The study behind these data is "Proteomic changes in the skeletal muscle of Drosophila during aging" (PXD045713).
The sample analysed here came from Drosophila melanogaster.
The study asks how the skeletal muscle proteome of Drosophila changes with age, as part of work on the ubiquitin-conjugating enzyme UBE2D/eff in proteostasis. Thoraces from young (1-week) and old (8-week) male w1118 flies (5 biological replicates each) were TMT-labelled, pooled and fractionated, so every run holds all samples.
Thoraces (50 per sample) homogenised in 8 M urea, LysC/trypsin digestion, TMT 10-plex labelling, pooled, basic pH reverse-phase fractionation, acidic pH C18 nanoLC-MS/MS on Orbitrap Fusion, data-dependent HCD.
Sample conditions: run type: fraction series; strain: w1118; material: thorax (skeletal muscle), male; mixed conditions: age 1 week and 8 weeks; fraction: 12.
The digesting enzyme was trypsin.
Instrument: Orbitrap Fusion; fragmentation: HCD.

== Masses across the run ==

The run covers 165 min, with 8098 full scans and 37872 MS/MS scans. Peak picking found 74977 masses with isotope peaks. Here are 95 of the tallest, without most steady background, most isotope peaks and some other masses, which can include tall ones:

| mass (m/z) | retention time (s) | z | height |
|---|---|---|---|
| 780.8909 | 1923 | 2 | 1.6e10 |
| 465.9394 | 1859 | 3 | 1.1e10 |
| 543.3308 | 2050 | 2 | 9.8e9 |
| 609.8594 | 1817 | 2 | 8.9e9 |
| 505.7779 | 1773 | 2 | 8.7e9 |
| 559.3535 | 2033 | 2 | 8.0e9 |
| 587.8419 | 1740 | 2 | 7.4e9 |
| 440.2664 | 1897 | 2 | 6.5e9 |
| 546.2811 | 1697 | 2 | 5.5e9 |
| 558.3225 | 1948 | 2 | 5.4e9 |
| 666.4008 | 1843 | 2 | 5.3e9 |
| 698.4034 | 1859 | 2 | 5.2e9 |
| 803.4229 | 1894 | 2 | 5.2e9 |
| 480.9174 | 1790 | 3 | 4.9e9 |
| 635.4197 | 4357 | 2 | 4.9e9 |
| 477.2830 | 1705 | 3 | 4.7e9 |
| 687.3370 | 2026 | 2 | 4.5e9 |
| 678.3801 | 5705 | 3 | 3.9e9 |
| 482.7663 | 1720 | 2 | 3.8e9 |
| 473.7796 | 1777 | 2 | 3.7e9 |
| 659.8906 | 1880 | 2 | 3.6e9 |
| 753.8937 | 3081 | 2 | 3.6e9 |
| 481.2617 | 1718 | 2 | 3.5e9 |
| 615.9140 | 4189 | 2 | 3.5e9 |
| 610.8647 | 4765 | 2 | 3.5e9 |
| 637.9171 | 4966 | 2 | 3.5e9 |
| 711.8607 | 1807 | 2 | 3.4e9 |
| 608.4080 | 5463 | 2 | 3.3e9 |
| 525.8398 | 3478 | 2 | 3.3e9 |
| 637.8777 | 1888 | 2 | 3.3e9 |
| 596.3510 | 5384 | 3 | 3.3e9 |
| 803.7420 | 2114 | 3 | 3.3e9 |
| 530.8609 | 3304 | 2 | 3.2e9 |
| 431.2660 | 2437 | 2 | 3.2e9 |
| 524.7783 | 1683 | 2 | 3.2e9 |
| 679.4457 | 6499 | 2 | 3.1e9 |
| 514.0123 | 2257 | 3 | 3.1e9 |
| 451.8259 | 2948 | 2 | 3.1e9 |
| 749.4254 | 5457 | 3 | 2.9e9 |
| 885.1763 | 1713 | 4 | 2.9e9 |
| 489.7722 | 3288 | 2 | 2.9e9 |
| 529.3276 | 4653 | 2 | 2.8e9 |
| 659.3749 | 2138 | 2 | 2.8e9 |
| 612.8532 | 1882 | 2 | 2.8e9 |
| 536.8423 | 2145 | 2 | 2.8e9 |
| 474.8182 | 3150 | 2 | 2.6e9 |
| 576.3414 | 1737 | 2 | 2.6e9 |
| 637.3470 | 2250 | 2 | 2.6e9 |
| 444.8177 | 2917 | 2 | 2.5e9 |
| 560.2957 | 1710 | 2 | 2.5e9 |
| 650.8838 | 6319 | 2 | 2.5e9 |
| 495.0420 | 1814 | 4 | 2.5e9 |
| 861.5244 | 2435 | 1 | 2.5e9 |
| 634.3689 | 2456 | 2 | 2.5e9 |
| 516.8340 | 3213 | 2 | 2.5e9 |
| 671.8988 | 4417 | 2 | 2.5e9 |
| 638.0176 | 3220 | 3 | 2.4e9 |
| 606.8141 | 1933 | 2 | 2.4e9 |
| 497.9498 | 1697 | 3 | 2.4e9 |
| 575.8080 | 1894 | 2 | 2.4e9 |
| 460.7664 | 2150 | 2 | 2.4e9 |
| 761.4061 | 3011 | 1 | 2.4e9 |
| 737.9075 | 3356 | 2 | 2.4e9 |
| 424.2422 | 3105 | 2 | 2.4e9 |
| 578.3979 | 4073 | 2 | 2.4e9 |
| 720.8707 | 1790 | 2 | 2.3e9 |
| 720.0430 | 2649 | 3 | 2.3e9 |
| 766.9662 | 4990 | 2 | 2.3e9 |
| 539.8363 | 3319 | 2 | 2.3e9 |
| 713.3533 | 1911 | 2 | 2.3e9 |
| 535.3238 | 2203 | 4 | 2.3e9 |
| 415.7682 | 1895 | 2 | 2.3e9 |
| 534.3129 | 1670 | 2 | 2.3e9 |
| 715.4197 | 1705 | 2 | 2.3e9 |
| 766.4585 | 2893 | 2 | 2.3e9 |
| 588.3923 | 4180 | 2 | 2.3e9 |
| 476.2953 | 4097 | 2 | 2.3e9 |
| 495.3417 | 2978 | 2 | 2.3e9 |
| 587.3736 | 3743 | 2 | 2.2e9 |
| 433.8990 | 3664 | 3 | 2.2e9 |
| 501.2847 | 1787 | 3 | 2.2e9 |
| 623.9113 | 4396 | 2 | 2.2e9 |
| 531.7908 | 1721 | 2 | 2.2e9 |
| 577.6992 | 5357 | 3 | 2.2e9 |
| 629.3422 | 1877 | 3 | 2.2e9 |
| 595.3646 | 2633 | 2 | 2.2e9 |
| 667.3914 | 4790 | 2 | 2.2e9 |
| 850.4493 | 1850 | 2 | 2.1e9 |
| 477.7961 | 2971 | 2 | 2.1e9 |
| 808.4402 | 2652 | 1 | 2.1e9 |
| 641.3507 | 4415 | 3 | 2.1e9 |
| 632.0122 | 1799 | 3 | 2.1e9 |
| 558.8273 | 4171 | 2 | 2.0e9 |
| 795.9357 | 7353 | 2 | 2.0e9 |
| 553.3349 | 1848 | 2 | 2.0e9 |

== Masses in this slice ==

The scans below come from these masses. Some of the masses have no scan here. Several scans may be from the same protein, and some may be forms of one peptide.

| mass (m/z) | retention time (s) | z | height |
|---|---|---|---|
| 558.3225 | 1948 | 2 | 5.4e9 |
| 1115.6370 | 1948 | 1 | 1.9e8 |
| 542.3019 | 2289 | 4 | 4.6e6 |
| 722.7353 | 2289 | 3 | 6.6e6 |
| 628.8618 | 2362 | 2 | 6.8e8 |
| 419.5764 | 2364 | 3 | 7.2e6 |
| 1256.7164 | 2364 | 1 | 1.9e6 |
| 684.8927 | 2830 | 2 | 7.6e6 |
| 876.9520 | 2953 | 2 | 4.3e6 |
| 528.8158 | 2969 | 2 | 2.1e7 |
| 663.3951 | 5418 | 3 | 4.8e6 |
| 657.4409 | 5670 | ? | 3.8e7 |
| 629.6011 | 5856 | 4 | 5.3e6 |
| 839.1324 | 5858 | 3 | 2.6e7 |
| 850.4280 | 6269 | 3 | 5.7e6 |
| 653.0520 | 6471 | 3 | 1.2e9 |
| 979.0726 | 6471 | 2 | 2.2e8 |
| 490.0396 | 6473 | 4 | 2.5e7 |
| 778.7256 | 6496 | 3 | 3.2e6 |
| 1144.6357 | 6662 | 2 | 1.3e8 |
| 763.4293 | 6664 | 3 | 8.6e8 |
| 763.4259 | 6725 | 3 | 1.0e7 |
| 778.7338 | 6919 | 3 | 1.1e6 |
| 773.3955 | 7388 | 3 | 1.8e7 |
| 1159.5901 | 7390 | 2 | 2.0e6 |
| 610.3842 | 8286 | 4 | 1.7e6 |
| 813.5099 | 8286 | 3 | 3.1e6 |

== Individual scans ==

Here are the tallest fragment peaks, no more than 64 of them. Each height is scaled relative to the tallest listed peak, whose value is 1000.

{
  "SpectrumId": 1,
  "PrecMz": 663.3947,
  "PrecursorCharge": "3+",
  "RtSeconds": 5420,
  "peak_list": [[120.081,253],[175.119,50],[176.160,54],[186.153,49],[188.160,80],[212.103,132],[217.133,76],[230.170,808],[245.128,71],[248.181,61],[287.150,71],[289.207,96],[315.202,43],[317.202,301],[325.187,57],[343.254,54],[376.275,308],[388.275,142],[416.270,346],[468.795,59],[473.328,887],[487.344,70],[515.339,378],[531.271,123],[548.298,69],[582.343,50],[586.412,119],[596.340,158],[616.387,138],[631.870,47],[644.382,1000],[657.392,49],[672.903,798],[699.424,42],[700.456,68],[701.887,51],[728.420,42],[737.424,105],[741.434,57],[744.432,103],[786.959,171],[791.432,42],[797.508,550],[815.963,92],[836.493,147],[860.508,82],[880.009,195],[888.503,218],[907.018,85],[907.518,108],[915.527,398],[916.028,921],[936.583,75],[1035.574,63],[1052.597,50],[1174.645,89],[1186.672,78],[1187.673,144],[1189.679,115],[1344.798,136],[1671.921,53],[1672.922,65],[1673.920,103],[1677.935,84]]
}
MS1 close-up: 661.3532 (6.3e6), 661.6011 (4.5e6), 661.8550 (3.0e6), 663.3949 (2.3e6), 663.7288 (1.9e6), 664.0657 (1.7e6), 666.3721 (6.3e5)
Assignments: 376.275 [y1]; 473.328 [y2]; 586.412 [y3]; 700.456 [y4]; 797.508 [y5]; 1344.798 [y9]; 672.903 [y9 2+]; 737.424 [y10 2+]; 786.959 [y11 2+]; 836.493 [y12 2+]; 317.202 [b1]; 416.270 [b2]; 515.339 [b3]; 644.382 [b4]; 741.434 [b5]; 888.503 [b6]; 1035.574 [b7]; 596.340 [b8 2+]; 701.887 [b10 2+]; 936.583 [y6-NH3]; 468.795 [y6-NH3 2+]; 728.420 [y10-H2O 2+]; 1174.645 [b8-NH3]; 289.207 [a1]; 388.275 [a2]; 487.344 [a3]; 616.387 [a4]; 860.508 [a6]; 657.392 [precursor-H2O 3+]; 212.103 [PN internal]; 217.133 [PF-CO internal]; 245.128 [PF internal]; 325.187 [PNL internal]; 548.298 [PFFR internal]; 120.081 [immonium F]; 230.170 [tag ion]
Putative IDs:
1. [TMT6plex]-SVVEPFFRPNLPK[TMT6plex] (prob. 99%)

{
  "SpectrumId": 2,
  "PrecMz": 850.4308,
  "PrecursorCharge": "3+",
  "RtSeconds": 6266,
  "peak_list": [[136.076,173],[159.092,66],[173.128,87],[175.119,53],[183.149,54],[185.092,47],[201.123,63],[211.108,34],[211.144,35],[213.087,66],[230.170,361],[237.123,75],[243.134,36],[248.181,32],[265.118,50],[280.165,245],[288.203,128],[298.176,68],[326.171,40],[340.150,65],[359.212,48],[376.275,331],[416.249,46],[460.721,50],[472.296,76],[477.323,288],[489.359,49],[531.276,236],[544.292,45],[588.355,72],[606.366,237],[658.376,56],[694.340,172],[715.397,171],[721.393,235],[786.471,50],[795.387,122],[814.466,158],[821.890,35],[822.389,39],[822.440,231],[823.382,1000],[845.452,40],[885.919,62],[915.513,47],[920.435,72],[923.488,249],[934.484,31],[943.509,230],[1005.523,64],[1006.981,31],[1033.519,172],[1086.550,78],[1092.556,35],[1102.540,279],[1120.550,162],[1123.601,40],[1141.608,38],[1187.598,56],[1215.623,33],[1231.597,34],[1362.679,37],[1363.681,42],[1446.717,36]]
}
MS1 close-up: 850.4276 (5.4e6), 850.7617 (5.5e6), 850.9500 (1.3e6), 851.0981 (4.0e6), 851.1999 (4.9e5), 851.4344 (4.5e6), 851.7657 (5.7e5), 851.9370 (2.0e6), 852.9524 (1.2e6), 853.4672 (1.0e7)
Assignments: 376.275 [y1]; 477.323 [y2]; 606.366 [y3]; 721.393 [y4]; 822.440 [y5]; 923.488 [y6]; 1086.550 [y7]; 1187.598 [y8]; 416.249 [b1]; 531.276 [b2]; 694.340 [b3]; 823.382 [b4]; 920.435 [b5]; 1033.519 [b6]; 1120.550 [b7]; 1362.679 [b9]; 588.355 [y3-H2O]; 1102.540 [b7-H2O]; 1215.623 [b8-H2O]; 795.387 [a4]; 1005.523 [a6]; 1092.556 [a7]; 173.128 [LS-CO internal]; 183.149 [PL-CO internal]; 201.123 [LS internal]; 211.144 [PL internal]; 237.123 [TY-CO internal]; 243.134 [IE internal]; 265.118 [TY internal]; 280.165 [PLS-H2O internal]; 298.176 [PLS internal]; 136.076 [immonium Y]; 159.092 [immonium W]; 230.170 [tag ion]; 1363.681 [b9 isotope]
Putative IDs:
1. [TMT6plex]-WDYEPLSIETYTTDETK[TMT6plex] (prob. 99%)

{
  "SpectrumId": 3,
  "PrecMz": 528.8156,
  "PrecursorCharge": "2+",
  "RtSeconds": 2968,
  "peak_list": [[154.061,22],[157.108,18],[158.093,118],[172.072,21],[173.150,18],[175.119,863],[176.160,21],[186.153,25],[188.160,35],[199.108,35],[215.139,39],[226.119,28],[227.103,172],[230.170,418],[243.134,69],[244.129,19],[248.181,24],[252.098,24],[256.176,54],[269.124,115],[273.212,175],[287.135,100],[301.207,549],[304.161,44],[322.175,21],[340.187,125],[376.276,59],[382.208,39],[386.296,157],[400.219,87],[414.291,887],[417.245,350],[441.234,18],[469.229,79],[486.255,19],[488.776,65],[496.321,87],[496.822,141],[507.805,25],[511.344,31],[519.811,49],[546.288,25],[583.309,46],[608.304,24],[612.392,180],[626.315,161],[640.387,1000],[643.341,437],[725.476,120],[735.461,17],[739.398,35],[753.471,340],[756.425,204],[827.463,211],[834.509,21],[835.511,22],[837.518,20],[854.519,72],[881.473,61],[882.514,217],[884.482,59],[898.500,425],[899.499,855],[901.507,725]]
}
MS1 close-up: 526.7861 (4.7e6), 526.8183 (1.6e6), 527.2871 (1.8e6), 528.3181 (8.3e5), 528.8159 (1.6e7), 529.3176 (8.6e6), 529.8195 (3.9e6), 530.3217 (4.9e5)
Assignments: 175.119 [y1]; 304.161 [y2]; 417.245 [y3]; 546.288 [y4]; 643.341 [y5]; 322.175 [y5 2+]; 756.425 [y6]; 301.207 [b1]; 414.291 [b2]; 511.344 [b3]; 640.387 [b4]; 753.471 [b5]; 882.514 [b6]; 157.108 [y1-H2O]; 158.093 [y1-NH3]; 287.135 [y2-NH3]; 400.219 [y3-NH3]; 626.315 [y5-NH3]; 739.398 [y6-NH3]; 735.461 [b5-H2O]; 273.212 [a1]; 386.296 [a2]; 612.392 [a4]; 725.476 [a5]; 854.519 [a6]; 519.811 [precursor-H2O 2+]; 199.108 [PE-CO internal]; 215.139 [EL-CO internal]; 227.103 [PE internal]; 243.134 [EL internal]; 340.187 [LPE internal]; 469.229 [PELE internal]; 230.170 [tag ion]
Putative IDs:
1. [TMT6plex]-ALPELER (prob. 99%)

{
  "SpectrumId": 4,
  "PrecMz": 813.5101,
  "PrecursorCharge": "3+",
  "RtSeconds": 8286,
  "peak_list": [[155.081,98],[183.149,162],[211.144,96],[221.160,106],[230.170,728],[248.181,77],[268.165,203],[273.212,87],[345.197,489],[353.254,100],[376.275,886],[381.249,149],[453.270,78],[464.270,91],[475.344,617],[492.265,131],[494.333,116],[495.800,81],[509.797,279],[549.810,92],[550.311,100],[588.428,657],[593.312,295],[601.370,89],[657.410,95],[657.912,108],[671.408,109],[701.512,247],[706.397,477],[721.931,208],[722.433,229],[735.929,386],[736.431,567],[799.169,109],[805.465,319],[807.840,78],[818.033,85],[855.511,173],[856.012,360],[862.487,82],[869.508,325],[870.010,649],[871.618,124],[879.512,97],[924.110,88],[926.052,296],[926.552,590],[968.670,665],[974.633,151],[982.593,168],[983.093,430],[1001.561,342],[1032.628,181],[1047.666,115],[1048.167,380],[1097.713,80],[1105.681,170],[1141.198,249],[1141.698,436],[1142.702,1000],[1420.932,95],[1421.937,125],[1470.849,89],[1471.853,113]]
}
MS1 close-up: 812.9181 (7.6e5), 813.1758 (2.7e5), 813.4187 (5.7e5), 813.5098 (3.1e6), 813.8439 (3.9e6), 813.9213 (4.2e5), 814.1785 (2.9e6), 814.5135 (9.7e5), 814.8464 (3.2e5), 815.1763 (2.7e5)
Assignments: 376.275 [y1]; 475.344 [y2]; 588.428 [y3]; 701.512 [y4]; 871.618 [y6]; 968.670 [y7]; 1097.713 [y8]; 1420.932 [y11]; 1047.666 [y17 2+]; 345.197 [b1]; 492.265 [b2]; 593.312 [b3]; 706.397 [b4]; 805.465 [b5]; 862.487 [b6]; 509.797 [b7 2+]; 671.408 [b10 2+]; 1470.849 [b11]; 735.929 [b11 2+]; 869.508 [b14 2+]; 926.052 [b15 2+]; 982.593 [b16 2+]; 1001.561 [b7-NH3]; 549.810 [b8-NH3 2+]; 464.270 [a2]; 807.840 [precursor-NH3 3+]; 155.081 [PG internal]; 183.149 [PI-CO internal]; 211.144 [PI internal]; 268.165 [PGL internal]; 381.249 [PGLI internal]; 453.270 [PILE internal]; 494.333 [PGLIL internal]; 230.170 [tag ion]; 550.311 [b8-NH3 2+ isotope]; 736.431 [b11 2+ isotope]; 870.010 [b14 2+ isotope]; 926.552 [b15 2+ isotope]; 1421.937 [y11 isotope]; 1471.853 [b11 isotope]
Putative IDs:
1. [TMT6plex]-DFTLVGRPILEPGLILVK[TMT6plex] (prob. 99%)

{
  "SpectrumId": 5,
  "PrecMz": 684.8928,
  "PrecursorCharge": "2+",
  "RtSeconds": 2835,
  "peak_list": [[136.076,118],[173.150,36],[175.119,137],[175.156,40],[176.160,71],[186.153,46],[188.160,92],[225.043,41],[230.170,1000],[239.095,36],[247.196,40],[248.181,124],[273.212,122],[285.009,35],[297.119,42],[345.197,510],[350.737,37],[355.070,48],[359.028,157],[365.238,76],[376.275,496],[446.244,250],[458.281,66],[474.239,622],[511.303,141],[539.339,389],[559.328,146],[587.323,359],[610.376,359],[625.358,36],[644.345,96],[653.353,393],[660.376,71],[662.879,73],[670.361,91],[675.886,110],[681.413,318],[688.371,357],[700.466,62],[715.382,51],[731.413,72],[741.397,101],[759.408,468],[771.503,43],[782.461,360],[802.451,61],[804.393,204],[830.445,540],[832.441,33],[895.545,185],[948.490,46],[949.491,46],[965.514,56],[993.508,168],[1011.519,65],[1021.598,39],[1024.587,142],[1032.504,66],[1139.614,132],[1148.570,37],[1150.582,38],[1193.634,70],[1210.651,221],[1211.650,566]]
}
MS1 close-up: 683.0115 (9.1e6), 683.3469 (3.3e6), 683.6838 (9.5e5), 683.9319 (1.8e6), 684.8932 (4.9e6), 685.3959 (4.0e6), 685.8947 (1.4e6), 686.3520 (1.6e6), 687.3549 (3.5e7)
Assignments: 376.275 [y1]; 539.339 [y2]; 610.376 [y3]; 681.413 [y4]; 782.461 [y5]; 895.545 [y6]; 1024.587 [y7]; 345.197 [b1]; 474.239 [b2]; 587.323 [b3]; 688.371 [b4]; 759.408 [b5]; 830.445 [b6]; 993.508 [b7]; 670.361 [b4-H2O]; 741.397 [b5-H2O]; 446.244 [a2]; 559.328 [a3]; 660.376 [a4]; 731.413 [a5]; 802.451 [a6]; 965.514 [a7]; 675.886 [precursor-H2O 2+]; 136.076 [immonium Y]; 230.170 [tag ion]
Putative IDs:
1. [TMT6plex]-DELTAAYK[TMT6plex] (prob. 99%)

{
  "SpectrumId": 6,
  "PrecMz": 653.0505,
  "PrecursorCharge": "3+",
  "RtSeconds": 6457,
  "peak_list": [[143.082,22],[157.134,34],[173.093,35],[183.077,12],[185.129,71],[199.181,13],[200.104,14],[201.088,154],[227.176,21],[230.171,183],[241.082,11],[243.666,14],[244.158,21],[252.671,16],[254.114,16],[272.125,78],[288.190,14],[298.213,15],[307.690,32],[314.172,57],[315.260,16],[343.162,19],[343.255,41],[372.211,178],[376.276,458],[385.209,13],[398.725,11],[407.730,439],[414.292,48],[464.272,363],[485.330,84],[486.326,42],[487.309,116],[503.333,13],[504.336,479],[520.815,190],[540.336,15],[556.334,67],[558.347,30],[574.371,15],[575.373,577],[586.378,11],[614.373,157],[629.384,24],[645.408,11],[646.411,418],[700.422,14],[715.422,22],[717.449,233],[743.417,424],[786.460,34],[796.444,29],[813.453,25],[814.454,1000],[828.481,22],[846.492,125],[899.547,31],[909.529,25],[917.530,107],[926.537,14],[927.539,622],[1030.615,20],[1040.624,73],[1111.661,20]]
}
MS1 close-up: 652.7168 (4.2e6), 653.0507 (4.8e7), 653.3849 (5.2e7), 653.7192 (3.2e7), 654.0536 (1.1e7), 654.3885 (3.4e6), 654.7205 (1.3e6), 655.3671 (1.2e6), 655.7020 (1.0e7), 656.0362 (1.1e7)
Assignments: 376.276 [y1]; 504.336 [y2]; 252.671 [y2 2+]; 575.373 [y3]; 288.190 [y3 2+]; 646.411 [y4]; 717.449 [y5]; 846.492 [y6]; 917.530 [y7]; 1030.615 [y8]; 343.255 [b1]; 414.292 [b2]; 485.330 [b3]; 614.373 [b4]; 743.417 [b5]; 814.454 [b6]; 927.539 [b7]; 1040.624 [b8]; 1111.661 [b9]; 486.326 [y2-H2O]; 487.309 [y2-NH3]; 244.158 [y2-NH3 2+]; 558.347 [y3-NH3]; 629.384 [y4-NH3]; 700.422 [y5-NH3]; 828.481 [y6-H2O]; 796.444 [b6-H2O]; 909.529 [b7-H2O]; 315.260 [a1]; 586.378 [a4]; 715.422 [a5]; 786.460 [a6]; 899.547 [a7]; 143.082 [AA internal]; 157.134 [AL-CO internal]; 173.093 [AE-CO internal]; 183.077 [AE-H2O internal]; 185.129 [AL internal]; 199.181 [LL-CO internal]; 200.104 [AQ internal]; 201.088 [AE internal]; 227.176 [LL internal]; 254.114 [AAE-H2O internal]; 272.125 [AAE internal]; 298.213 [ALL internal]; 314.172 [EAL internal]; 343.162 [AEAA internal]; 385.209 [LAEA internal]; 230.171 [tag ion]
Putative IDs:
1. [TMT6plex]-IAAEEALLAEAAAQK[TMT6plex] (prob. 99%)

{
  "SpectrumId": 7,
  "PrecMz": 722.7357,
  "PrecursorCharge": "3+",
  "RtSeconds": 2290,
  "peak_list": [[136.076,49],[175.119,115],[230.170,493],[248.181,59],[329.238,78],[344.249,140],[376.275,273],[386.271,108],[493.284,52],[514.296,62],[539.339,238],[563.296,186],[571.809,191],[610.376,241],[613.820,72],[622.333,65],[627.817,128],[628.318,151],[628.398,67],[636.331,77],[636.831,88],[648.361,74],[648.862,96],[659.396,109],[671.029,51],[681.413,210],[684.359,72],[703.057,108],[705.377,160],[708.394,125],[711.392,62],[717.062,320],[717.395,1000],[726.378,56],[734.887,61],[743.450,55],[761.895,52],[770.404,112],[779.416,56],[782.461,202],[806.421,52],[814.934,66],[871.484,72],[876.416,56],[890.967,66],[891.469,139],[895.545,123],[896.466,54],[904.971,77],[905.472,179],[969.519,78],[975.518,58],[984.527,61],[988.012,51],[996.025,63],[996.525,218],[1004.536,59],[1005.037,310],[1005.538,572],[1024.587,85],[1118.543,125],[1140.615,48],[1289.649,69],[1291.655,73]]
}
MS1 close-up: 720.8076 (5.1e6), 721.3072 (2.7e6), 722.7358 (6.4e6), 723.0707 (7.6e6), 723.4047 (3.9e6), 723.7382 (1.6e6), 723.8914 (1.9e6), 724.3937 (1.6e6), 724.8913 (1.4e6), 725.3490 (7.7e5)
Against scan 5, this peptide measures about 797.41 Da heavier. The peaks in common include that scan's y1, y2, y3, y4, y5, y6 and y7.
Assignments: 376.275 [y1]; 539.339 [y2]; 610.376 [y3]; 681.413 [y4]; 782.461 [y5]; 895.545 [y6]; 1024.587 [y7]; 648.361 [y9 2+]; 890.967 [y13 2+]; 386.271 [b1]; 628.398 [b3]; 871.484 [b5]; 514.296 [b6 2+]; 571.809 [b7 2+]; 636.331 [b8 2+]; 563.296 [b7-NH3 2+]; 627.817 [b8-NH3 2+]; 684.359 [b9-NH3 2+]; 734.887 [b10-NH3 2+]; 770.404 [b11-NH3 2+]; 717.062 [precursor-NH3 3+]; 136.076 [immonium Y]; 230.170 [tag ion]; 628.318 [b8-NH3 2+ isotope]; 636.831 [b8 2+ isotope]; 648.862 [y9 2+ isotope]; 891.469 [y13 2+ isotope]
Putative IDs:
1. [TMT6plex]-RLENERDELTAAYK[TMT6plex] (prob. 99%)

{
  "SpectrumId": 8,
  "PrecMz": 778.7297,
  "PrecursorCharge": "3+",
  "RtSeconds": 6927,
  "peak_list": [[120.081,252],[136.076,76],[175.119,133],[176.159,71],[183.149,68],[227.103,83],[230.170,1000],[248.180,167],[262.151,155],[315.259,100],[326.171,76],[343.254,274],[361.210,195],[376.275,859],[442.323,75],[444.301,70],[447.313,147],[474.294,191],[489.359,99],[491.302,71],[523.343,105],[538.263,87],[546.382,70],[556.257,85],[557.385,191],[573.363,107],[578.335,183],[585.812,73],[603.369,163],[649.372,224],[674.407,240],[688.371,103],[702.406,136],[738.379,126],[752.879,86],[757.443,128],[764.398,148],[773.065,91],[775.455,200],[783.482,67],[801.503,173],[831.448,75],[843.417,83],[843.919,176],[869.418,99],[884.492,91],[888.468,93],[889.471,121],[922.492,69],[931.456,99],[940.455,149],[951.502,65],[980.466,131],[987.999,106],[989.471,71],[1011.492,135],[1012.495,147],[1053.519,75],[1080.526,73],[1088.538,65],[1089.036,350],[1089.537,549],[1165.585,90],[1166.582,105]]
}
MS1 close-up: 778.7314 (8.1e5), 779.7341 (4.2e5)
Assignments: 175.119 [y1]; 262.151 [y2]; 538.263 [y4]; 738.379 [y6]; 869.418 [y7]; 940.455 [y8]; 1011.492 [y9]; 343.254 [b1]; 603.369 [b3]; 674.407 [b4]; 775.455 [b5]; 922.492 [b6]; 757.443 [b5-H2O]; 315.259 [a1]; 120.081 [immonium F]; 136.076 [immonium Y]; 230.170 [tag ion]; 1012.495 [y9 isotope]
Putative IDs:
1. [TMT6plex]-LPYATM[Oxidation]GSGSLAAMTVFESR (prob. 99%)

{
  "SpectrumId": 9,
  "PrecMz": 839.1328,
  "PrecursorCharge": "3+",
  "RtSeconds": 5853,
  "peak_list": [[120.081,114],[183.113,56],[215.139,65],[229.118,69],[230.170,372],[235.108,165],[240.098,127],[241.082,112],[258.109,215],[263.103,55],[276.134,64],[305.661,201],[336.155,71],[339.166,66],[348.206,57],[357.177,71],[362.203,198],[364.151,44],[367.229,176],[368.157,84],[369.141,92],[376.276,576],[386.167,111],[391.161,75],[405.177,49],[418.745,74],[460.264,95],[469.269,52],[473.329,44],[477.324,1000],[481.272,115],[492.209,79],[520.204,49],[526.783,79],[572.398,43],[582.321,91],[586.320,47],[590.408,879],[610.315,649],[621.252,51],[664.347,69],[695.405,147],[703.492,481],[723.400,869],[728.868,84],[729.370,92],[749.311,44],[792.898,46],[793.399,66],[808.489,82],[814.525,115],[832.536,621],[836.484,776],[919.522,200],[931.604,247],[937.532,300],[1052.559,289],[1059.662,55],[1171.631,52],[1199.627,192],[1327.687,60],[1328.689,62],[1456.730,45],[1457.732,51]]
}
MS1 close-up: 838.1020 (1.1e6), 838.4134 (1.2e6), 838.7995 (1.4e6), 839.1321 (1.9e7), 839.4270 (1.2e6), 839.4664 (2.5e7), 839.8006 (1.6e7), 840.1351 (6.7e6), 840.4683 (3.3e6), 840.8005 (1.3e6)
Assignments: 376.276 [y1]; 477.324 [y2]; 590.408 [y3]; 703.492 [y4]; 832.536 [y5]; 931.604 [y6]; 1059.662 [y7]; 367.229 [b1]; 481.272 [b2]; 610.315 [b3]; 305.661 [b3 2+]; 723.400 [b4]; 362.203 [b4 2+]; 836.484 [b5]; 418.745 [b5 2+]; 937.532 [b6]; 469.269 [b6 2+]; 1052.559 [b7]; 526.783 [b7 2+]; 1199.627 [b8]; 1327.687 [b9]; 664.347 [b9 2+]; 1456.730 [b10]; 728.868 [b10 2+]; 792.898 [b11 2+]; 572.398 [y3-H2O]; 814.525 [y5-H2O]; 919.522 [b6-H2O]; 460.264 [b6-H2O 2+]; 582.321 [a3]; 695.405 [a4]; 808.489 [a5]; 1171.631 [a8]; 215.139 [IT internal]; 229.118 [VE internal]; 235.108 [DF-CO internal]; 240.098 [QE-H2O internal]; 258.109 [QE internal]; 263.103 [DF internal]; 276.134 [FQ internal]; 339.166 [NEI-H2O internal]; 357.177 [NEI internal]; 364.151 [TDF internal]; 368.157 [QEQ-H2O internal]; 386.167 [QEQ internal]; 391.161 [DFQ internal]; 405.177 [FQE internal]; 492.209 [TDFQ internal]; 520.204 [DFQE internal]; 120.081 [immonium F]; 230.170 [tag ion]; 729.370 [b10 2+ isotope]; 793.399 [b11 2+ isotope]; 1328.689 [b9 isotope]; 1457.732 [b10 isotope]
Putative IDs:
1. [TMT6plex]-HNEIITDFQEQVEILTK[TMT6plex] (prob. 99%)

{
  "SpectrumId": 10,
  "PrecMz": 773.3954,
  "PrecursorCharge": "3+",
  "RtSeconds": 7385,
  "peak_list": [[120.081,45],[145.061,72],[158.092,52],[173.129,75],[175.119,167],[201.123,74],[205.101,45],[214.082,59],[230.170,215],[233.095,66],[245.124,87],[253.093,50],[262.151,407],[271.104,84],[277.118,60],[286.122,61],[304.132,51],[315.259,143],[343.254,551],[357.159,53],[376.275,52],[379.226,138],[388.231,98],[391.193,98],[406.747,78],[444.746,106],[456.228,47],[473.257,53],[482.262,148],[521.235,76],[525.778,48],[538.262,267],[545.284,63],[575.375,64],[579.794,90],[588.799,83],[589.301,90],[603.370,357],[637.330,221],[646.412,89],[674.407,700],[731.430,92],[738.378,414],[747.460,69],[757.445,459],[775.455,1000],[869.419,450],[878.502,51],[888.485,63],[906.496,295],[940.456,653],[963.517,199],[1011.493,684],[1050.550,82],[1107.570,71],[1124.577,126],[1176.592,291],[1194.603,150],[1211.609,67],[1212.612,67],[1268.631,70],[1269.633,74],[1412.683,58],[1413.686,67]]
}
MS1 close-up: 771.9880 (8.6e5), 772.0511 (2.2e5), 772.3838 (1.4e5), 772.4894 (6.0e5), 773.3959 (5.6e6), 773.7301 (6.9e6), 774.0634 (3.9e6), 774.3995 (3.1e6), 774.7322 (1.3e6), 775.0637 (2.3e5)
Against scan 8, this peptide measures about 16.00 Da lighter. The peaks in common include scan 8's b5, y1, y2, y4, y6, y7, y8 and y9. Moved by the same mass: that scan's b6 to 906.496.
Assignments: 175.119 [y1]; 262.151 [y2]; 391.193 [y3]; 538.262 [y4]; 637.330 [y5]; 738.378 [y6]; 869.419 [y7]; 940.456 [y8]; 1011.493 [y9]; 1124.577 [y10]; 1211.609 [y11]; 1268.631 [y12]; 1412.683 [y14]; 343.254 [b1]; 603.370 [b3]; 674.407 [b4]; 775.455 [b5]; 906.496 [b6]; 963.517 [b7]; 1050.550 [b8]; 1107.570 [b9]; 1194.603 [b10]; 158.092 [y1-NH3]; 245.124 [y2-NH3]; 521.235 [y4-NH3]; 757.445 [b5-H2O]; 888.485 [b6-H2O]; 1176.592 [b10-H2O]; 315.259 [a1]; 575.375 [a3]; 646.412 [a4]; 747.460 [a5]; 878.502 [a6]; 145.061 [GS internal]; 173.129 [SL-CO internal]; 201.123 [SL internal]; 205.101 [TM-CO internal]; 233.095 [TM internal]; 277.118 [FE internal]; 286.122 [ATM-H2O internal]; 304.132 [ATM internal]; 120.081 [immonium F]; 230.170 [tag ion]; 1212.612 [y11 isotope]; 1269.633 [y12 isotope]; 1413.686 [y14 isotope]
Putative IDs:
1. [TMT6plex]-LPYATMGSGSLAAMTVFESR (prob. 99%)

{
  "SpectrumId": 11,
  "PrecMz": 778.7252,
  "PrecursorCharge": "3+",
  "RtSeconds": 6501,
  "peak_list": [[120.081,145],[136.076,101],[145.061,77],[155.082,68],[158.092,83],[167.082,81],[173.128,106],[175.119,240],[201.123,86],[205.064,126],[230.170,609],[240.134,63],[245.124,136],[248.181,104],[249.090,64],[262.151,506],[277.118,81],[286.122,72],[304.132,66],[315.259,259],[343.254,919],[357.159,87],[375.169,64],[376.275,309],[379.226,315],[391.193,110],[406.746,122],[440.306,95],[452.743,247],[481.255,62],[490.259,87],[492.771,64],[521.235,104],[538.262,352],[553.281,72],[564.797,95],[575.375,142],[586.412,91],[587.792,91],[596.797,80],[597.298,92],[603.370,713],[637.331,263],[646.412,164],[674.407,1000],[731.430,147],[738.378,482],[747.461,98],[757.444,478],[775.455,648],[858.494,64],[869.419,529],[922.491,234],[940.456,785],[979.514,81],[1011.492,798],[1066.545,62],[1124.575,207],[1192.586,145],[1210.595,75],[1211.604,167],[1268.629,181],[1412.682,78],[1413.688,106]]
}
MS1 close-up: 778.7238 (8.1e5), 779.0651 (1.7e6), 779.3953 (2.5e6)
Same precursor as scan 8, but 7 min earlier. Shared peaks include that scan's b6, y1, y2, y4, y6, y7, y8 and y9.
Assignments: 175.119 [y1]; 262.151 [y2]; 391.193 [y3]; 538.262 [y4]; 637.331 [y5]; 738.378 [y6]; 869.419 [y7]; 940.456 [y8]; 1011.492 [y9]; 1124.575 [y10]; 1211.604 [y11]; 1268.629 [y12]; 1412.682 [y14]; 343.254 [b1]; 440.306 [b2]; 603.370 [b3]; 674.407 [b4]; 775.455 [b5]; 922.491 [b6]; 979.514 [b7]; 1066.545 [b8]; 1210.595 [b10]; 158.092 [y1-NH3]; 245.124 [y2-NH3]; 521.235 [y4-NH3]; 597.298 [y11-H2O 2+]; 757.444 [b5-H2O]; 858.494 [b6-CH4SO]; 1192.586 [b10-H2O]; 315.259 [a1]; 575.375 [a3]; 646.412 [a4]; 747.461 [a5]; 145.061 [GS internal]; 173.128 [SL-CO internal]; 201.123 [SL internal]; 205.064 [M[Oxidation]G internal]; 249.090 [TM[Oxidation] internal]; 277.118 [FE internal]; 286.122 [AMT-H2O internal]; 304.132 [AMT internal]; 375.169 [AAMT internal]; 120.081 [immonium F]; 136.076 [immonium Y]; 230.170 [tag ion]; 1413.688 [y14 isotope]
Putative IDs:
1. [TMT6plex]-LPYATM[Oxidation]GSGSLAAMTVFESR (prob. 99%)

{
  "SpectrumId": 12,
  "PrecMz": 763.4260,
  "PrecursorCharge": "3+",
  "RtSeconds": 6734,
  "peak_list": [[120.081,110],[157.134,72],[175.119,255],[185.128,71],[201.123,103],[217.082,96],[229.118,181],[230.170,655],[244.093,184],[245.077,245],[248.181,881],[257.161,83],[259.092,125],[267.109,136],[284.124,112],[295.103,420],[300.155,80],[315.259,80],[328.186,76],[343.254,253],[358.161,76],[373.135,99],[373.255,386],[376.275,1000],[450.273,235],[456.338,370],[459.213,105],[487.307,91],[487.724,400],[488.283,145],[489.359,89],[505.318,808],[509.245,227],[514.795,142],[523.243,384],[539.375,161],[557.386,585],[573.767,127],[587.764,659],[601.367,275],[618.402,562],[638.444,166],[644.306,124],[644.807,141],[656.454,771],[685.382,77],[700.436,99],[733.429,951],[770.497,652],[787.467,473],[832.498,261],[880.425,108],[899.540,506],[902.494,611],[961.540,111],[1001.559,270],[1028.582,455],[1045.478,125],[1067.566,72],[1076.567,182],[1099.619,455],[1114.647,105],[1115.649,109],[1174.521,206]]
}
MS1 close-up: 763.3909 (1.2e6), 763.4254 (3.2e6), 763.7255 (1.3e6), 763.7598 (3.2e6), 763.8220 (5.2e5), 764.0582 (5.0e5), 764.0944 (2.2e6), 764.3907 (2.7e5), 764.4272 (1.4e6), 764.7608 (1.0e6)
Assignments: 376.275 [y1]; 505.318 [y2]; 618.402 [y3]; 733.429 [y4]; 832.498 [y5]; 961.540 [y6]; 1076.567 [y7]; 343.254 [b1]; 456.338 [b2]; 557.386 [b3]; 656.454 [b4]; 770.497 [b5]; 899.540 [b6]; 1028.582 [b7]; 1099.619 [b8]; 487.307 [y2-H2O]; 539.375 [b3-H2O]; 638.444 [b4-H2O]; 315.259 [a1]; 157.134 [AL-CO internal]; 185.128 [AL internal]; 201.123 [TV internal]; 217.082 [DE-CO internal]; 229.118 [LD internal]; 244.093 [NE internal]; 245.077 [DE internal]; 259.092 [EE internal]; 300.155 [ALD internal]; 328.186 [VDL internal]; 358.161 [LDE internal]; 373.135 [NEE internal]; 230.170 [tag ion]
Putative IDs:
1. [TMT6plex]-LLTVNEEALDEVDLEK[TMT6plex] (prob. 99%)

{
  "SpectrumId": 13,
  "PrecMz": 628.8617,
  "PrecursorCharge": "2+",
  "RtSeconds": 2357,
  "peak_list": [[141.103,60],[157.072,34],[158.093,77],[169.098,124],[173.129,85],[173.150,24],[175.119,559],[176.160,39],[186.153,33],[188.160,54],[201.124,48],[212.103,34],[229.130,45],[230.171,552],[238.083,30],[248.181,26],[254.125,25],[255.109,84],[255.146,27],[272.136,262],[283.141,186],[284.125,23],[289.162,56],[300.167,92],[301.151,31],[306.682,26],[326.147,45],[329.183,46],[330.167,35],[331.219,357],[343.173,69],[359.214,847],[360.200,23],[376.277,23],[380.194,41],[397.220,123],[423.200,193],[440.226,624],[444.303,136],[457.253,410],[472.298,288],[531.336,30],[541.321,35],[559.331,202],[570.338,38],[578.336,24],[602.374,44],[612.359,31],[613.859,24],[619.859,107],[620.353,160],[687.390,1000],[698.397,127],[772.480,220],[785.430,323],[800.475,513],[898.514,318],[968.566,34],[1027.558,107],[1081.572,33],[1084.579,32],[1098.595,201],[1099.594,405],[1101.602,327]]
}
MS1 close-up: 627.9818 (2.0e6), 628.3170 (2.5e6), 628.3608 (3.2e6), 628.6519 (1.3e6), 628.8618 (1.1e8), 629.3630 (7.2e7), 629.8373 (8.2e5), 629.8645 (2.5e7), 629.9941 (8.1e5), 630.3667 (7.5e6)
Assignments: 175.119 [y1]; 289.162 [y2]; 360.200 [y3]; 457.253 [y4]; 570.338 [y5]; 698.397 [y7]; 785.430 [y8]; 898.514 [y9]; 359.214 [b1]; 472.298 [b2]; 559.331 [b3]; 687.390 [b5]; 800.475 [b6]; 968.566 [b8]; 158.093 [y1-NH3]; 272.136 [y2-NH3]; 343.173 [y3-NH3]; 440.226 [y4-NH3]; 541.321 [b3-H2O]; 612.359 [b4-H2O]; 331.219 [a1]; 444.303 [a2]; 531.336 [a3]; 772.480 [a6]; 619.859 [precursor-H2O 2+]; 620.353 [precursor-NH3 2+]; 141.103 [PA-CO internal]; 169.098 [PA internal]; 173.129 [IS-CO internal]; 201.124 [IS internal]; 283.141 [PAN internal]; 329.183 [ISAG internal]; 230.171 [tag ion]
Putative IDs:
1. [TMT6plex]-EISAGIPANR (prob. 99%)

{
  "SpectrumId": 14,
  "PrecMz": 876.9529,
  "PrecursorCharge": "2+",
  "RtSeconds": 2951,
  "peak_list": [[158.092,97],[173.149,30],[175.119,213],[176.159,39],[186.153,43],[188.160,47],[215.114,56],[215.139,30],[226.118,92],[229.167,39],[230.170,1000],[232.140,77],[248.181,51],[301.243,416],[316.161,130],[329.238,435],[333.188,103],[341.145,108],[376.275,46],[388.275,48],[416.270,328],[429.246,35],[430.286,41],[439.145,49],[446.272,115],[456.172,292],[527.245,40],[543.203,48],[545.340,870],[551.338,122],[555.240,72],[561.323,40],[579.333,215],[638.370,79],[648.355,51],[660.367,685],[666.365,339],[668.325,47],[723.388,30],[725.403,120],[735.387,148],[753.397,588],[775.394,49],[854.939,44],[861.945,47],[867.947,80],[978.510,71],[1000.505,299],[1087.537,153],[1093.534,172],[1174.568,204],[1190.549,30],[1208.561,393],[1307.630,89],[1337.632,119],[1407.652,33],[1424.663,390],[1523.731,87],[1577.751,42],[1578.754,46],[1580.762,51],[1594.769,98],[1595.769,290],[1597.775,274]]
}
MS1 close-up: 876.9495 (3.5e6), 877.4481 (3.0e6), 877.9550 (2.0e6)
Assignments: 175.119 [y1]; 232.140 [y2]; 333.188 [y3]; 446.272 [y4]; 545.340 [y5]; 660.367 [y6]; 775.394 [y7]; 1000.505 [y9]; 1087.537 [y10]; 1174.568 [y11]; 1337.632 [y12]; 1424.663 [y13]; 329.238 [b1]; 416.270 [b2]; 579.333 [b3]; 666.365 [b4]; 753.397 [b5]; 978.510 [b7]; 1093.534 [b8]; 1208.561 [b9]; 1307.630 [b10]; 158.092 [y1-NH3]; 215.114 [y2-NH3]; 316.161 [y3-NH3]; 429.246 [y4-NH3]; 561.323 [b3-H2O]; 648.355 [b4-H2O]; 735.387 [b5-H2O]; 1190.549 [b9-H2O]; 301.243 [a1]; 388.275 [a2]; 551.338 [a3]; 638.370 [a4]; 725.403 [a5]; 867.947 [precursor-H2O 2+]; 215.139 [LT internal]; 226.118 [PQ internal]; 341.145 [PQD internal]; 456.172 [PQDD internal]; 555.240 [PQDDV internal]; 668.325 [PQDDVL internal]; 230.170 [tag ion]
Putative IDs:
1. [TMT6plex]-VSYSSPQDDVLTGR (prob. 99%)

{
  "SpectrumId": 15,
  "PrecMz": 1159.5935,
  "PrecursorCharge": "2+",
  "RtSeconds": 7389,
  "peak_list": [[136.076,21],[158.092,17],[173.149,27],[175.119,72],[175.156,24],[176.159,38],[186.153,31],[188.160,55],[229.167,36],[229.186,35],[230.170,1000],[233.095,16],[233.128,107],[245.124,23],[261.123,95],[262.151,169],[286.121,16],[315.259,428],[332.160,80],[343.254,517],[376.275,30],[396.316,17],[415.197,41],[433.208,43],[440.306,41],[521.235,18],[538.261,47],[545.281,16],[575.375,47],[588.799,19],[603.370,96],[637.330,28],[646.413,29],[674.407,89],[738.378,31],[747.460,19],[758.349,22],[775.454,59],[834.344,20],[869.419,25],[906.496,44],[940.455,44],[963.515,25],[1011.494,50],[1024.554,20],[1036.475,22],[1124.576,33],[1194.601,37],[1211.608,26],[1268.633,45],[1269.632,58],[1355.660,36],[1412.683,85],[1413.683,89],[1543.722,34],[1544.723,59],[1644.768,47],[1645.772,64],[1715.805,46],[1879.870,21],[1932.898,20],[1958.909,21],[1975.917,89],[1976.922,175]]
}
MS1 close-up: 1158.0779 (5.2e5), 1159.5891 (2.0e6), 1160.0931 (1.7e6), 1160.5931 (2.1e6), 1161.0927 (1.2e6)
The same neutral mass as scan 10, in a different charge state and at about the same time. Shared peaks include that scan's y6, y7, y8, y9, y10, y11, y12 and y14.
Assignments: 175.119 [y1]; 262.151 [y2]; 538.261 [y4]; 637.330 [y5]; 738.378 [y6]; 869.419 [y7]; 940.455 [y8]; 1011.494 [y9]; 1124.576 [y10]; 1211.608 [y11]; 1268.633 [y12]; 1355.660 [y13]; 1412.683 [y14]; 1543.722 [y15]; 1644.768 [y16]; 1715.805 [y17]; 1975.917 [y19]; 343.254 [b1]; 440.306 [b2]; 603.370 [b3]; 674.407 [b4]; 775.454 [b5]; 906.496 [b6]; 963.515 [b7]; 1194.601 [b10]; 158.092 [y1-NH3]; 245.124 [y2-NH3]; 521.235 [y4-NH3]; 1958.909 [y19-NH3]; 315.259 [a1]; 575.375 [a3]; 646.413 [a4]; 747.460 [a5]; 233.095 [TM internal]; 233.128 [PY-CO internal]; 261.123 [PY internal]; 332.160 [PYA internal]; 433.208 [PYAT internal]; 136.076 [immonium Y]; 230.170 [tag ion]; 1269.632 [y12 isotope]; 1413.683 [y14 isotope]; 1544.723 [y15 isotope]; 1645.772 [y16 isotope]; 1976.922 [y19 isotope]
Putative IDs:
1. [TMT6plex]-LPYATMGSGSLAAMTVFESR (prob. 99%)

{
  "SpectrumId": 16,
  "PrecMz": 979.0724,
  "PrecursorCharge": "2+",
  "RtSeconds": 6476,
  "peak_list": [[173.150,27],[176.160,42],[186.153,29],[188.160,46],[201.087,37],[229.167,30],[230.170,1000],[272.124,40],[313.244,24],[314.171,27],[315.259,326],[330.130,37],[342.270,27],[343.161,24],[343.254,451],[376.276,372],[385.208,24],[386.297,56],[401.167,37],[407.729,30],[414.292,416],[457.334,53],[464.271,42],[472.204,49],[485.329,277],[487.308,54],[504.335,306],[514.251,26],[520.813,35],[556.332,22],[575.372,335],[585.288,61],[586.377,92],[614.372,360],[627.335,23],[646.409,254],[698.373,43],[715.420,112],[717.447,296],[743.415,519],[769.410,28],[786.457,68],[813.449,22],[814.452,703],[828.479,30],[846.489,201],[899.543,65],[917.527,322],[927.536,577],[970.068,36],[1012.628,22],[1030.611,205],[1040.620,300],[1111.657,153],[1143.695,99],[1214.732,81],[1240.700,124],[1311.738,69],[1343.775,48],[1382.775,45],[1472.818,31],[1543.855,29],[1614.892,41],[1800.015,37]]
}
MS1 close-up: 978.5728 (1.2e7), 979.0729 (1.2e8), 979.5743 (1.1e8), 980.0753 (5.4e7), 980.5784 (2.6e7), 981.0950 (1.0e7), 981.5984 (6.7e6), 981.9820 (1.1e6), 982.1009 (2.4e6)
The same neutral mass as scan 6, at another charge and at about the same time. Recurring here: scan 6's y1, y2, y3, y4, y5, y6, y7 and y8.
Assignments: 376.276 [y1]; 504.335 [y2]; 575.372 [y3]; 646.409 [y4]; 717.447 [y5]; 846.489 [y6]; 917.527 [y7]; 1030.611 [y8]; 1143.695 [y9]; 1214.732 [y10]; 1343.775 [y11]; 1472.818 [y12]; 1543.855 [y13]; 1614.892 [y14]; 343.254 [b1]; 414.292 [b2]; 485.329 [b3]; 614.372 [b4]; 743.415 [b5]; 814.452 [b6]; 927.536 [b7]; 1040.620 [b8]; 1111.657 [b9]; 1240.700 [b10]; 1311.738 [b11]; 1382.775 [b12]; 487.308 [y2-NH3]; 828.479 [y6-H2O]; 315.259 [a1]; 386.297 [a2]; 457.334 [a3]; 586.377 [a4]; 715.420 [a5]; 786.457 [a6]; 899.543 [a7]; 1012.628 [a8]; 970.068 [precursor-H2O 2+]; 201.087 [AE internal]; 272.124 [AAE internal]; 314.171 [EAL internal]; 330.130 [AEE internal]; 343.161 [AEAA internal]; 385.208 [LAEA internal]; 401.167 [AAEE internal]; 230.170 [tag ion]
Putative IDs:
1. [TMT6plex]-IAAEEALLAEAAAQK[TMT6plex] (prob. 99%)

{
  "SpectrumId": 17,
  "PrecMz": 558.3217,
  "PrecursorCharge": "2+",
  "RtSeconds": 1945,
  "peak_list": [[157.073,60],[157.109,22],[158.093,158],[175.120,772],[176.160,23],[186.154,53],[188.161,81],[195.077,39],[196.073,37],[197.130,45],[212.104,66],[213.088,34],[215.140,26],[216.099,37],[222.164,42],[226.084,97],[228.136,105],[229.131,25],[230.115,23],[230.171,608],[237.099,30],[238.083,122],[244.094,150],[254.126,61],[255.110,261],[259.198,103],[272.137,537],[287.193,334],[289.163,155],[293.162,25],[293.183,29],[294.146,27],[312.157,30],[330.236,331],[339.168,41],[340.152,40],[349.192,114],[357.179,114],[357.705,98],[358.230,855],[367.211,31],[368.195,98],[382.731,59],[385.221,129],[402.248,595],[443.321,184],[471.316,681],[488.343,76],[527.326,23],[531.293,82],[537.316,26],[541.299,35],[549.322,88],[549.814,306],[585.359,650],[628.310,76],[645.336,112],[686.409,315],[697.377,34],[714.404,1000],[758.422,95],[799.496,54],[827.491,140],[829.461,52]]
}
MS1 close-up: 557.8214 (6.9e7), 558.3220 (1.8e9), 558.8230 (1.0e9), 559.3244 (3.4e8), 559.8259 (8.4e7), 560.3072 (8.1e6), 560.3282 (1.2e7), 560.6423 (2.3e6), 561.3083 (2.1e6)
Assignments: 175.120 [y1]; 289.163 [y2]; 402.248 [y3]; 531.293 [y4]; 645.336 [y5]; 758.422 [y6]; 829.461 [y7]; 287.193 [b1]; 358.230 [b2]; 471.316 [b3]; 585.359 [b4]; 714.404 [b5]; 827.491 [b6]; 157.109 [y1-H2O]; 158.093 [y1-NH3]; 272.137 [y2-NH3]; 385.221 [y3-NH3]; 628.310 [y5-NH3]; 697.377 [b5-NH3]; 259.198 [a1]; 330.236 [a2]; 443.321 [a3]; 686.409 [a5]; 799.496 [a6]; 549.322 [precursor-H2O 2+]; 549.814 [precursor-NH3 2+]; 216.099 [NE-CO internal]; 226.084 [NE-H2O internal]; 228.136 [IN internal]; 244.094 [NE internal]; 339.168 [INE-H2O internal]; 357.179 [INE internal]; 230.171 [tag ion]
Putative IDs:
1. [TMT6plex]-GAINELNR (prob. 99%)

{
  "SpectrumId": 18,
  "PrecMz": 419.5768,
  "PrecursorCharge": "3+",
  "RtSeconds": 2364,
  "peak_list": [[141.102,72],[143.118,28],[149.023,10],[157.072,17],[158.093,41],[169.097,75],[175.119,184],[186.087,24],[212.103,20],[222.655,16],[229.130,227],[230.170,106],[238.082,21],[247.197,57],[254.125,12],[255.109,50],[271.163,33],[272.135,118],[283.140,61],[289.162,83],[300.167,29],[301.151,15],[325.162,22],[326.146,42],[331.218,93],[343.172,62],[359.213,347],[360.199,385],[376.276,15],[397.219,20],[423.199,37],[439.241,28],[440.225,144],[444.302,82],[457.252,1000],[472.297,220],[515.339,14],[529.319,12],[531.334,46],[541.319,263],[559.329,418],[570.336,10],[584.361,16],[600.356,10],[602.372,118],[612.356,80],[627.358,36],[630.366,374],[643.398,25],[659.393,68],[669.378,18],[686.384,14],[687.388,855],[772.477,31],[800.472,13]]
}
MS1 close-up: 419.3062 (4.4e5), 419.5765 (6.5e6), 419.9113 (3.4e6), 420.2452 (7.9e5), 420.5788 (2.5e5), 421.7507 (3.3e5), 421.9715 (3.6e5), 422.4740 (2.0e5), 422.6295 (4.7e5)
Same neutral mass as scan 13, in a different charge state and at about the same time. Shared peaks include that scan's b3, b5, b6, y1, y2, y3, y4 and y5.
Assignments: 175.119 [y1]; 289.162 [y2]; 360.199 [y3]; 457.252 [y4]; 229.130 [y4 2+]; 570.336 [y5]; 627.358 [y6]; 359.213 [b1]; 472.297 [b2]; 559.329 [b3]; 630.366 [b4]; 687.388 [b5]; 800.472 [b6]; 158.093 [y1-NH3]; 272.135 [y2-NH3]; 343.172 [y3-NH3]; 439.241 [y4-H2O]; 440.225 [y4-NH3]; 541.319 [b3-H2O]; 612.356 [b4-H2O]; 669.378 [b5-H2O]; 331.218 [a1]; 444.302 [a2]; 531.334 [a3]; 602.372 [a4]; 659.393 [a5]; 772.477 [a6]; 141.102 [PA-CO internal]; 169.097 [PA internal]; 186.087 [AN internal]; 283.140 [PAN internal]; 230.170 [tag ion]
Putative IDs:
1. [TMT6plex]-EISAGIPANR (prob. 99%)

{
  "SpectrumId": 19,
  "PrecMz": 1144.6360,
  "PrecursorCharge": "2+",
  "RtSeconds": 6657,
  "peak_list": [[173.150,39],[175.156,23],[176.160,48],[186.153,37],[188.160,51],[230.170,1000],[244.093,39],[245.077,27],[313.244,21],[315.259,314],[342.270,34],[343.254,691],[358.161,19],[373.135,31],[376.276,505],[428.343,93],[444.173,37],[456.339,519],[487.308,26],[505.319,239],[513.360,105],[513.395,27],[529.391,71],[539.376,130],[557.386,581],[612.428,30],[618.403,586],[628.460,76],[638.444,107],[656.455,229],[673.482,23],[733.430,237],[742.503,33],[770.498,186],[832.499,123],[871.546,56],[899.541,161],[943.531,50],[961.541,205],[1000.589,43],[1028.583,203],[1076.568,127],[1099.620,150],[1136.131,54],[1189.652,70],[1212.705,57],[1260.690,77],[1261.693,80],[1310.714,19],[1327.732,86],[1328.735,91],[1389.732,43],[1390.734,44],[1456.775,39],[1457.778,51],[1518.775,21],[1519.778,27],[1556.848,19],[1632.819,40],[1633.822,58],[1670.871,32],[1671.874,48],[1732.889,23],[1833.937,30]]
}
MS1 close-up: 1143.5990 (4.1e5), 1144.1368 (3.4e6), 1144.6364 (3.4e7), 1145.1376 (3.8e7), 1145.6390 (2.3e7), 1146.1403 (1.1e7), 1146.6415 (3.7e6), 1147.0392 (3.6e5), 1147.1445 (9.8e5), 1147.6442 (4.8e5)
Same neutral mass as scan 12, in a different charge state. Shared peaks include scan 12's b8, y1, y2, y3, y4, y5, y6 and y7.
Assignments: 376.276 [y1]; 505.319 [y2]; 618.403 [y3]; 733.430 [y4]; 832.499 [y5]; 961.541 [y6]; 1076.568 [y7]; 1189.652 [y8]; 1260.690 [y9]; 1389.732 [y10]; 1518.775 [y11]; 1632.819 [y12]; 343.254 [b1]; 456.339 [b2]; 557.386 [b3]; 656.455 [b4]; 770.498 [b5]; 899.541 [b6]; 1028.583 [b7]; 1099.620 [b8]; 1212.705 [b9]; 1327.732 [b10]; 1456.775 [b11]; 1670.871 [b13]; 487.308 [y2-H2O]; 943.531 [y6-H2O]; 539.376 [b3-H2O]; 638.444 [b4-H2O]; 1310.714 [b10-NH3]; 315.259 [a1]; 428.343 [a2]; 529.391 [a3]; 628.460 [a4]; 742.503 [a5]; 871.546 [a6]; 1000.589 [a7]; 1136.131 [precursor-NH3 2+]; 244.093 [NE internal]; 245.077 [DE internal]; 358.161 [LDE internal]; 373.135 [NEE internal]; 444.173 [NEEA internal]; 230.170 [tag ion]; 1261.693 [y9 isotope]; 1328.735 [b10 isotope]; 1390.734 [y10 isotope]; 1457.778 [b11 isotope]; 1519.778 [y11 isotope]; 1633.822 [y12 isotope]; 1671.874 [b13 isotope]
Putative IDs:
1. [TMT6plex]-LLTVNEEALDEVDLEK[TMT6plex] (prob. 99%)

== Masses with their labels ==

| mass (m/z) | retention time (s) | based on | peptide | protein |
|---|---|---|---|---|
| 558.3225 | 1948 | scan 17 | [TMT6plex]-GAINELNR | Prm |
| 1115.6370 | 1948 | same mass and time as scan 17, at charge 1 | [TMT6plex]-GAINELNR | Prm |
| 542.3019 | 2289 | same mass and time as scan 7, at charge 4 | [TMT6plex]-RLENERDELTAAYK[TMT6plex] | Prm |
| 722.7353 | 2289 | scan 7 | [TMT6plex]-RLENERDELTAAYK[TMT6plex] | Prm |
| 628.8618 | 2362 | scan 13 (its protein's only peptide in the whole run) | [TMT6plex]-EISAGIPANR | palmitoyl-protein hydrolase (C0PV64) (rests on one peptide) |
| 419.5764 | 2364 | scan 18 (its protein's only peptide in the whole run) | [TMT6plex]-EISAGIPANR | palmitoyl-protein hydrolase (C0PV64) (rests on one peptide) |
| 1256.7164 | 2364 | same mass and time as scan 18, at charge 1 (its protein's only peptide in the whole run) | [TMT6plex]-EISAGIPANR | palmitoyl-protein hydrolase (C0PV64) (rests on one peptide) |
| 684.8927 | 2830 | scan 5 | [TMT6plex]-DELTAAYK[TMT6plex] | Prm |
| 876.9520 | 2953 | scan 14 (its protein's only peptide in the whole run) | [TMT6plex]-VSYSSPQDDVLTGR | MFS17 (rests on one peptide) |
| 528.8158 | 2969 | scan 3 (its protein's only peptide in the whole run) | [TMT6plex]-ALPELER | FI12013p (D3DMJ1) (rests on one peptide) |
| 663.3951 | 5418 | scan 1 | [TMT6plex]-SVVEPFFRPNLPK[TMT6plex] | RE06583p (Q8SX47) |
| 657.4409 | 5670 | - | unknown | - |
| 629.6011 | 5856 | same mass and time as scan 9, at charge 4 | [TMT6plex]-HNEIITDFQEQVEILTK[TMT6plex] | Prm |
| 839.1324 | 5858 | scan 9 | [TMT6plex]-HNEIITDFQEQVEILTK[TMT6plex] | Prm |
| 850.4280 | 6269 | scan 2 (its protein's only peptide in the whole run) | [TMT6plex]-WDYEPLSIETYTTDETK[TMT6plex] | LD04457p (Q7K174) (rests on one peptide) |
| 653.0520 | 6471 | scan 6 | [TMT6plex]-IAAEEALLAEAAAQK[TMT6plex] | CG45076 |
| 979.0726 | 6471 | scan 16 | [TMT6plex]-IAAEEALLAEAAAQK[TMT6plex] | CG45076 |
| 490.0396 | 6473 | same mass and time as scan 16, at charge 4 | [TMT6plex]-IAAEEALLAEAAAQK[TMT6plex] | CG45076 |
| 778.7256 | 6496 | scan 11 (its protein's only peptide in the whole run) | [TMT6plex]-LPYATM[Oxidation]GSGSLAAMTVFESR | Prosbeta2 (rests on one peptide) |
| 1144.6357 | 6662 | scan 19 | [TMT6plex]-LLTVNEEALDEVDLEK[TMT6plex] | CG45076 |
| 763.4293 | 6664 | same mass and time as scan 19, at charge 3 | [TMT6plex]-LLTVNEEALDEVDLEK[TMT6plex] | CG45076 |
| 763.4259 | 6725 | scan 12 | [TMT6plex]-LLTVNEEALDEVDLEK[TMT6plex] | CG45076 |
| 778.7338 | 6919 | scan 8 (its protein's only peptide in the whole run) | [TMT6plex]-LPYATM[Oxidation]GSGSLAAMTVFESR | Prosbeta2 (rests on one peptide) |
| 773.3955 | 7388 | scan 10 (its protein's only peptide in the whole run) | [TMT6plex]-LPYATMGSGSLAAMTVFESR | Prosbeta2 (rests on one peptide) |
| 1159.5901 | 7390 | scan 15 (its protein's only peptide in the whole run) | [TMT6plex]-LPYATMGSGSLAAMTVFESR | Prosbeta2 (rests on one peptide) |
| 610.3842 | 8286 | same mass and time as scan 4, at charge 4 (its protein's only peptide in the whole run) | [TMT6plex]-DFTLVGRPILEPGLILVK[TMT6plex] | mRpL21 (rests on one peptide) |
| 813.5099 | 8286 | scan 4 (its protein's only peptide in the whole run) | [TMT6plex]-DFTLVGRPILEPGLILVK[TMT6plex] | mRpL21 (rests on one peptide) |

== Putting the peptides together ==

- Scans 5, 7, 9 and 17: 4 peptides of Paramyosin, long form (Prm, P35415). These scans cover residues 125-141, 443-450 and 461-474 of its 879 residues.
- Scans 6, 12, 16 and 19: 2 peptides of Uncharacterized protein CG45076 (CG45076, C0HK92). These scans cover residues 317-332 and 378-392 of its 619 residues.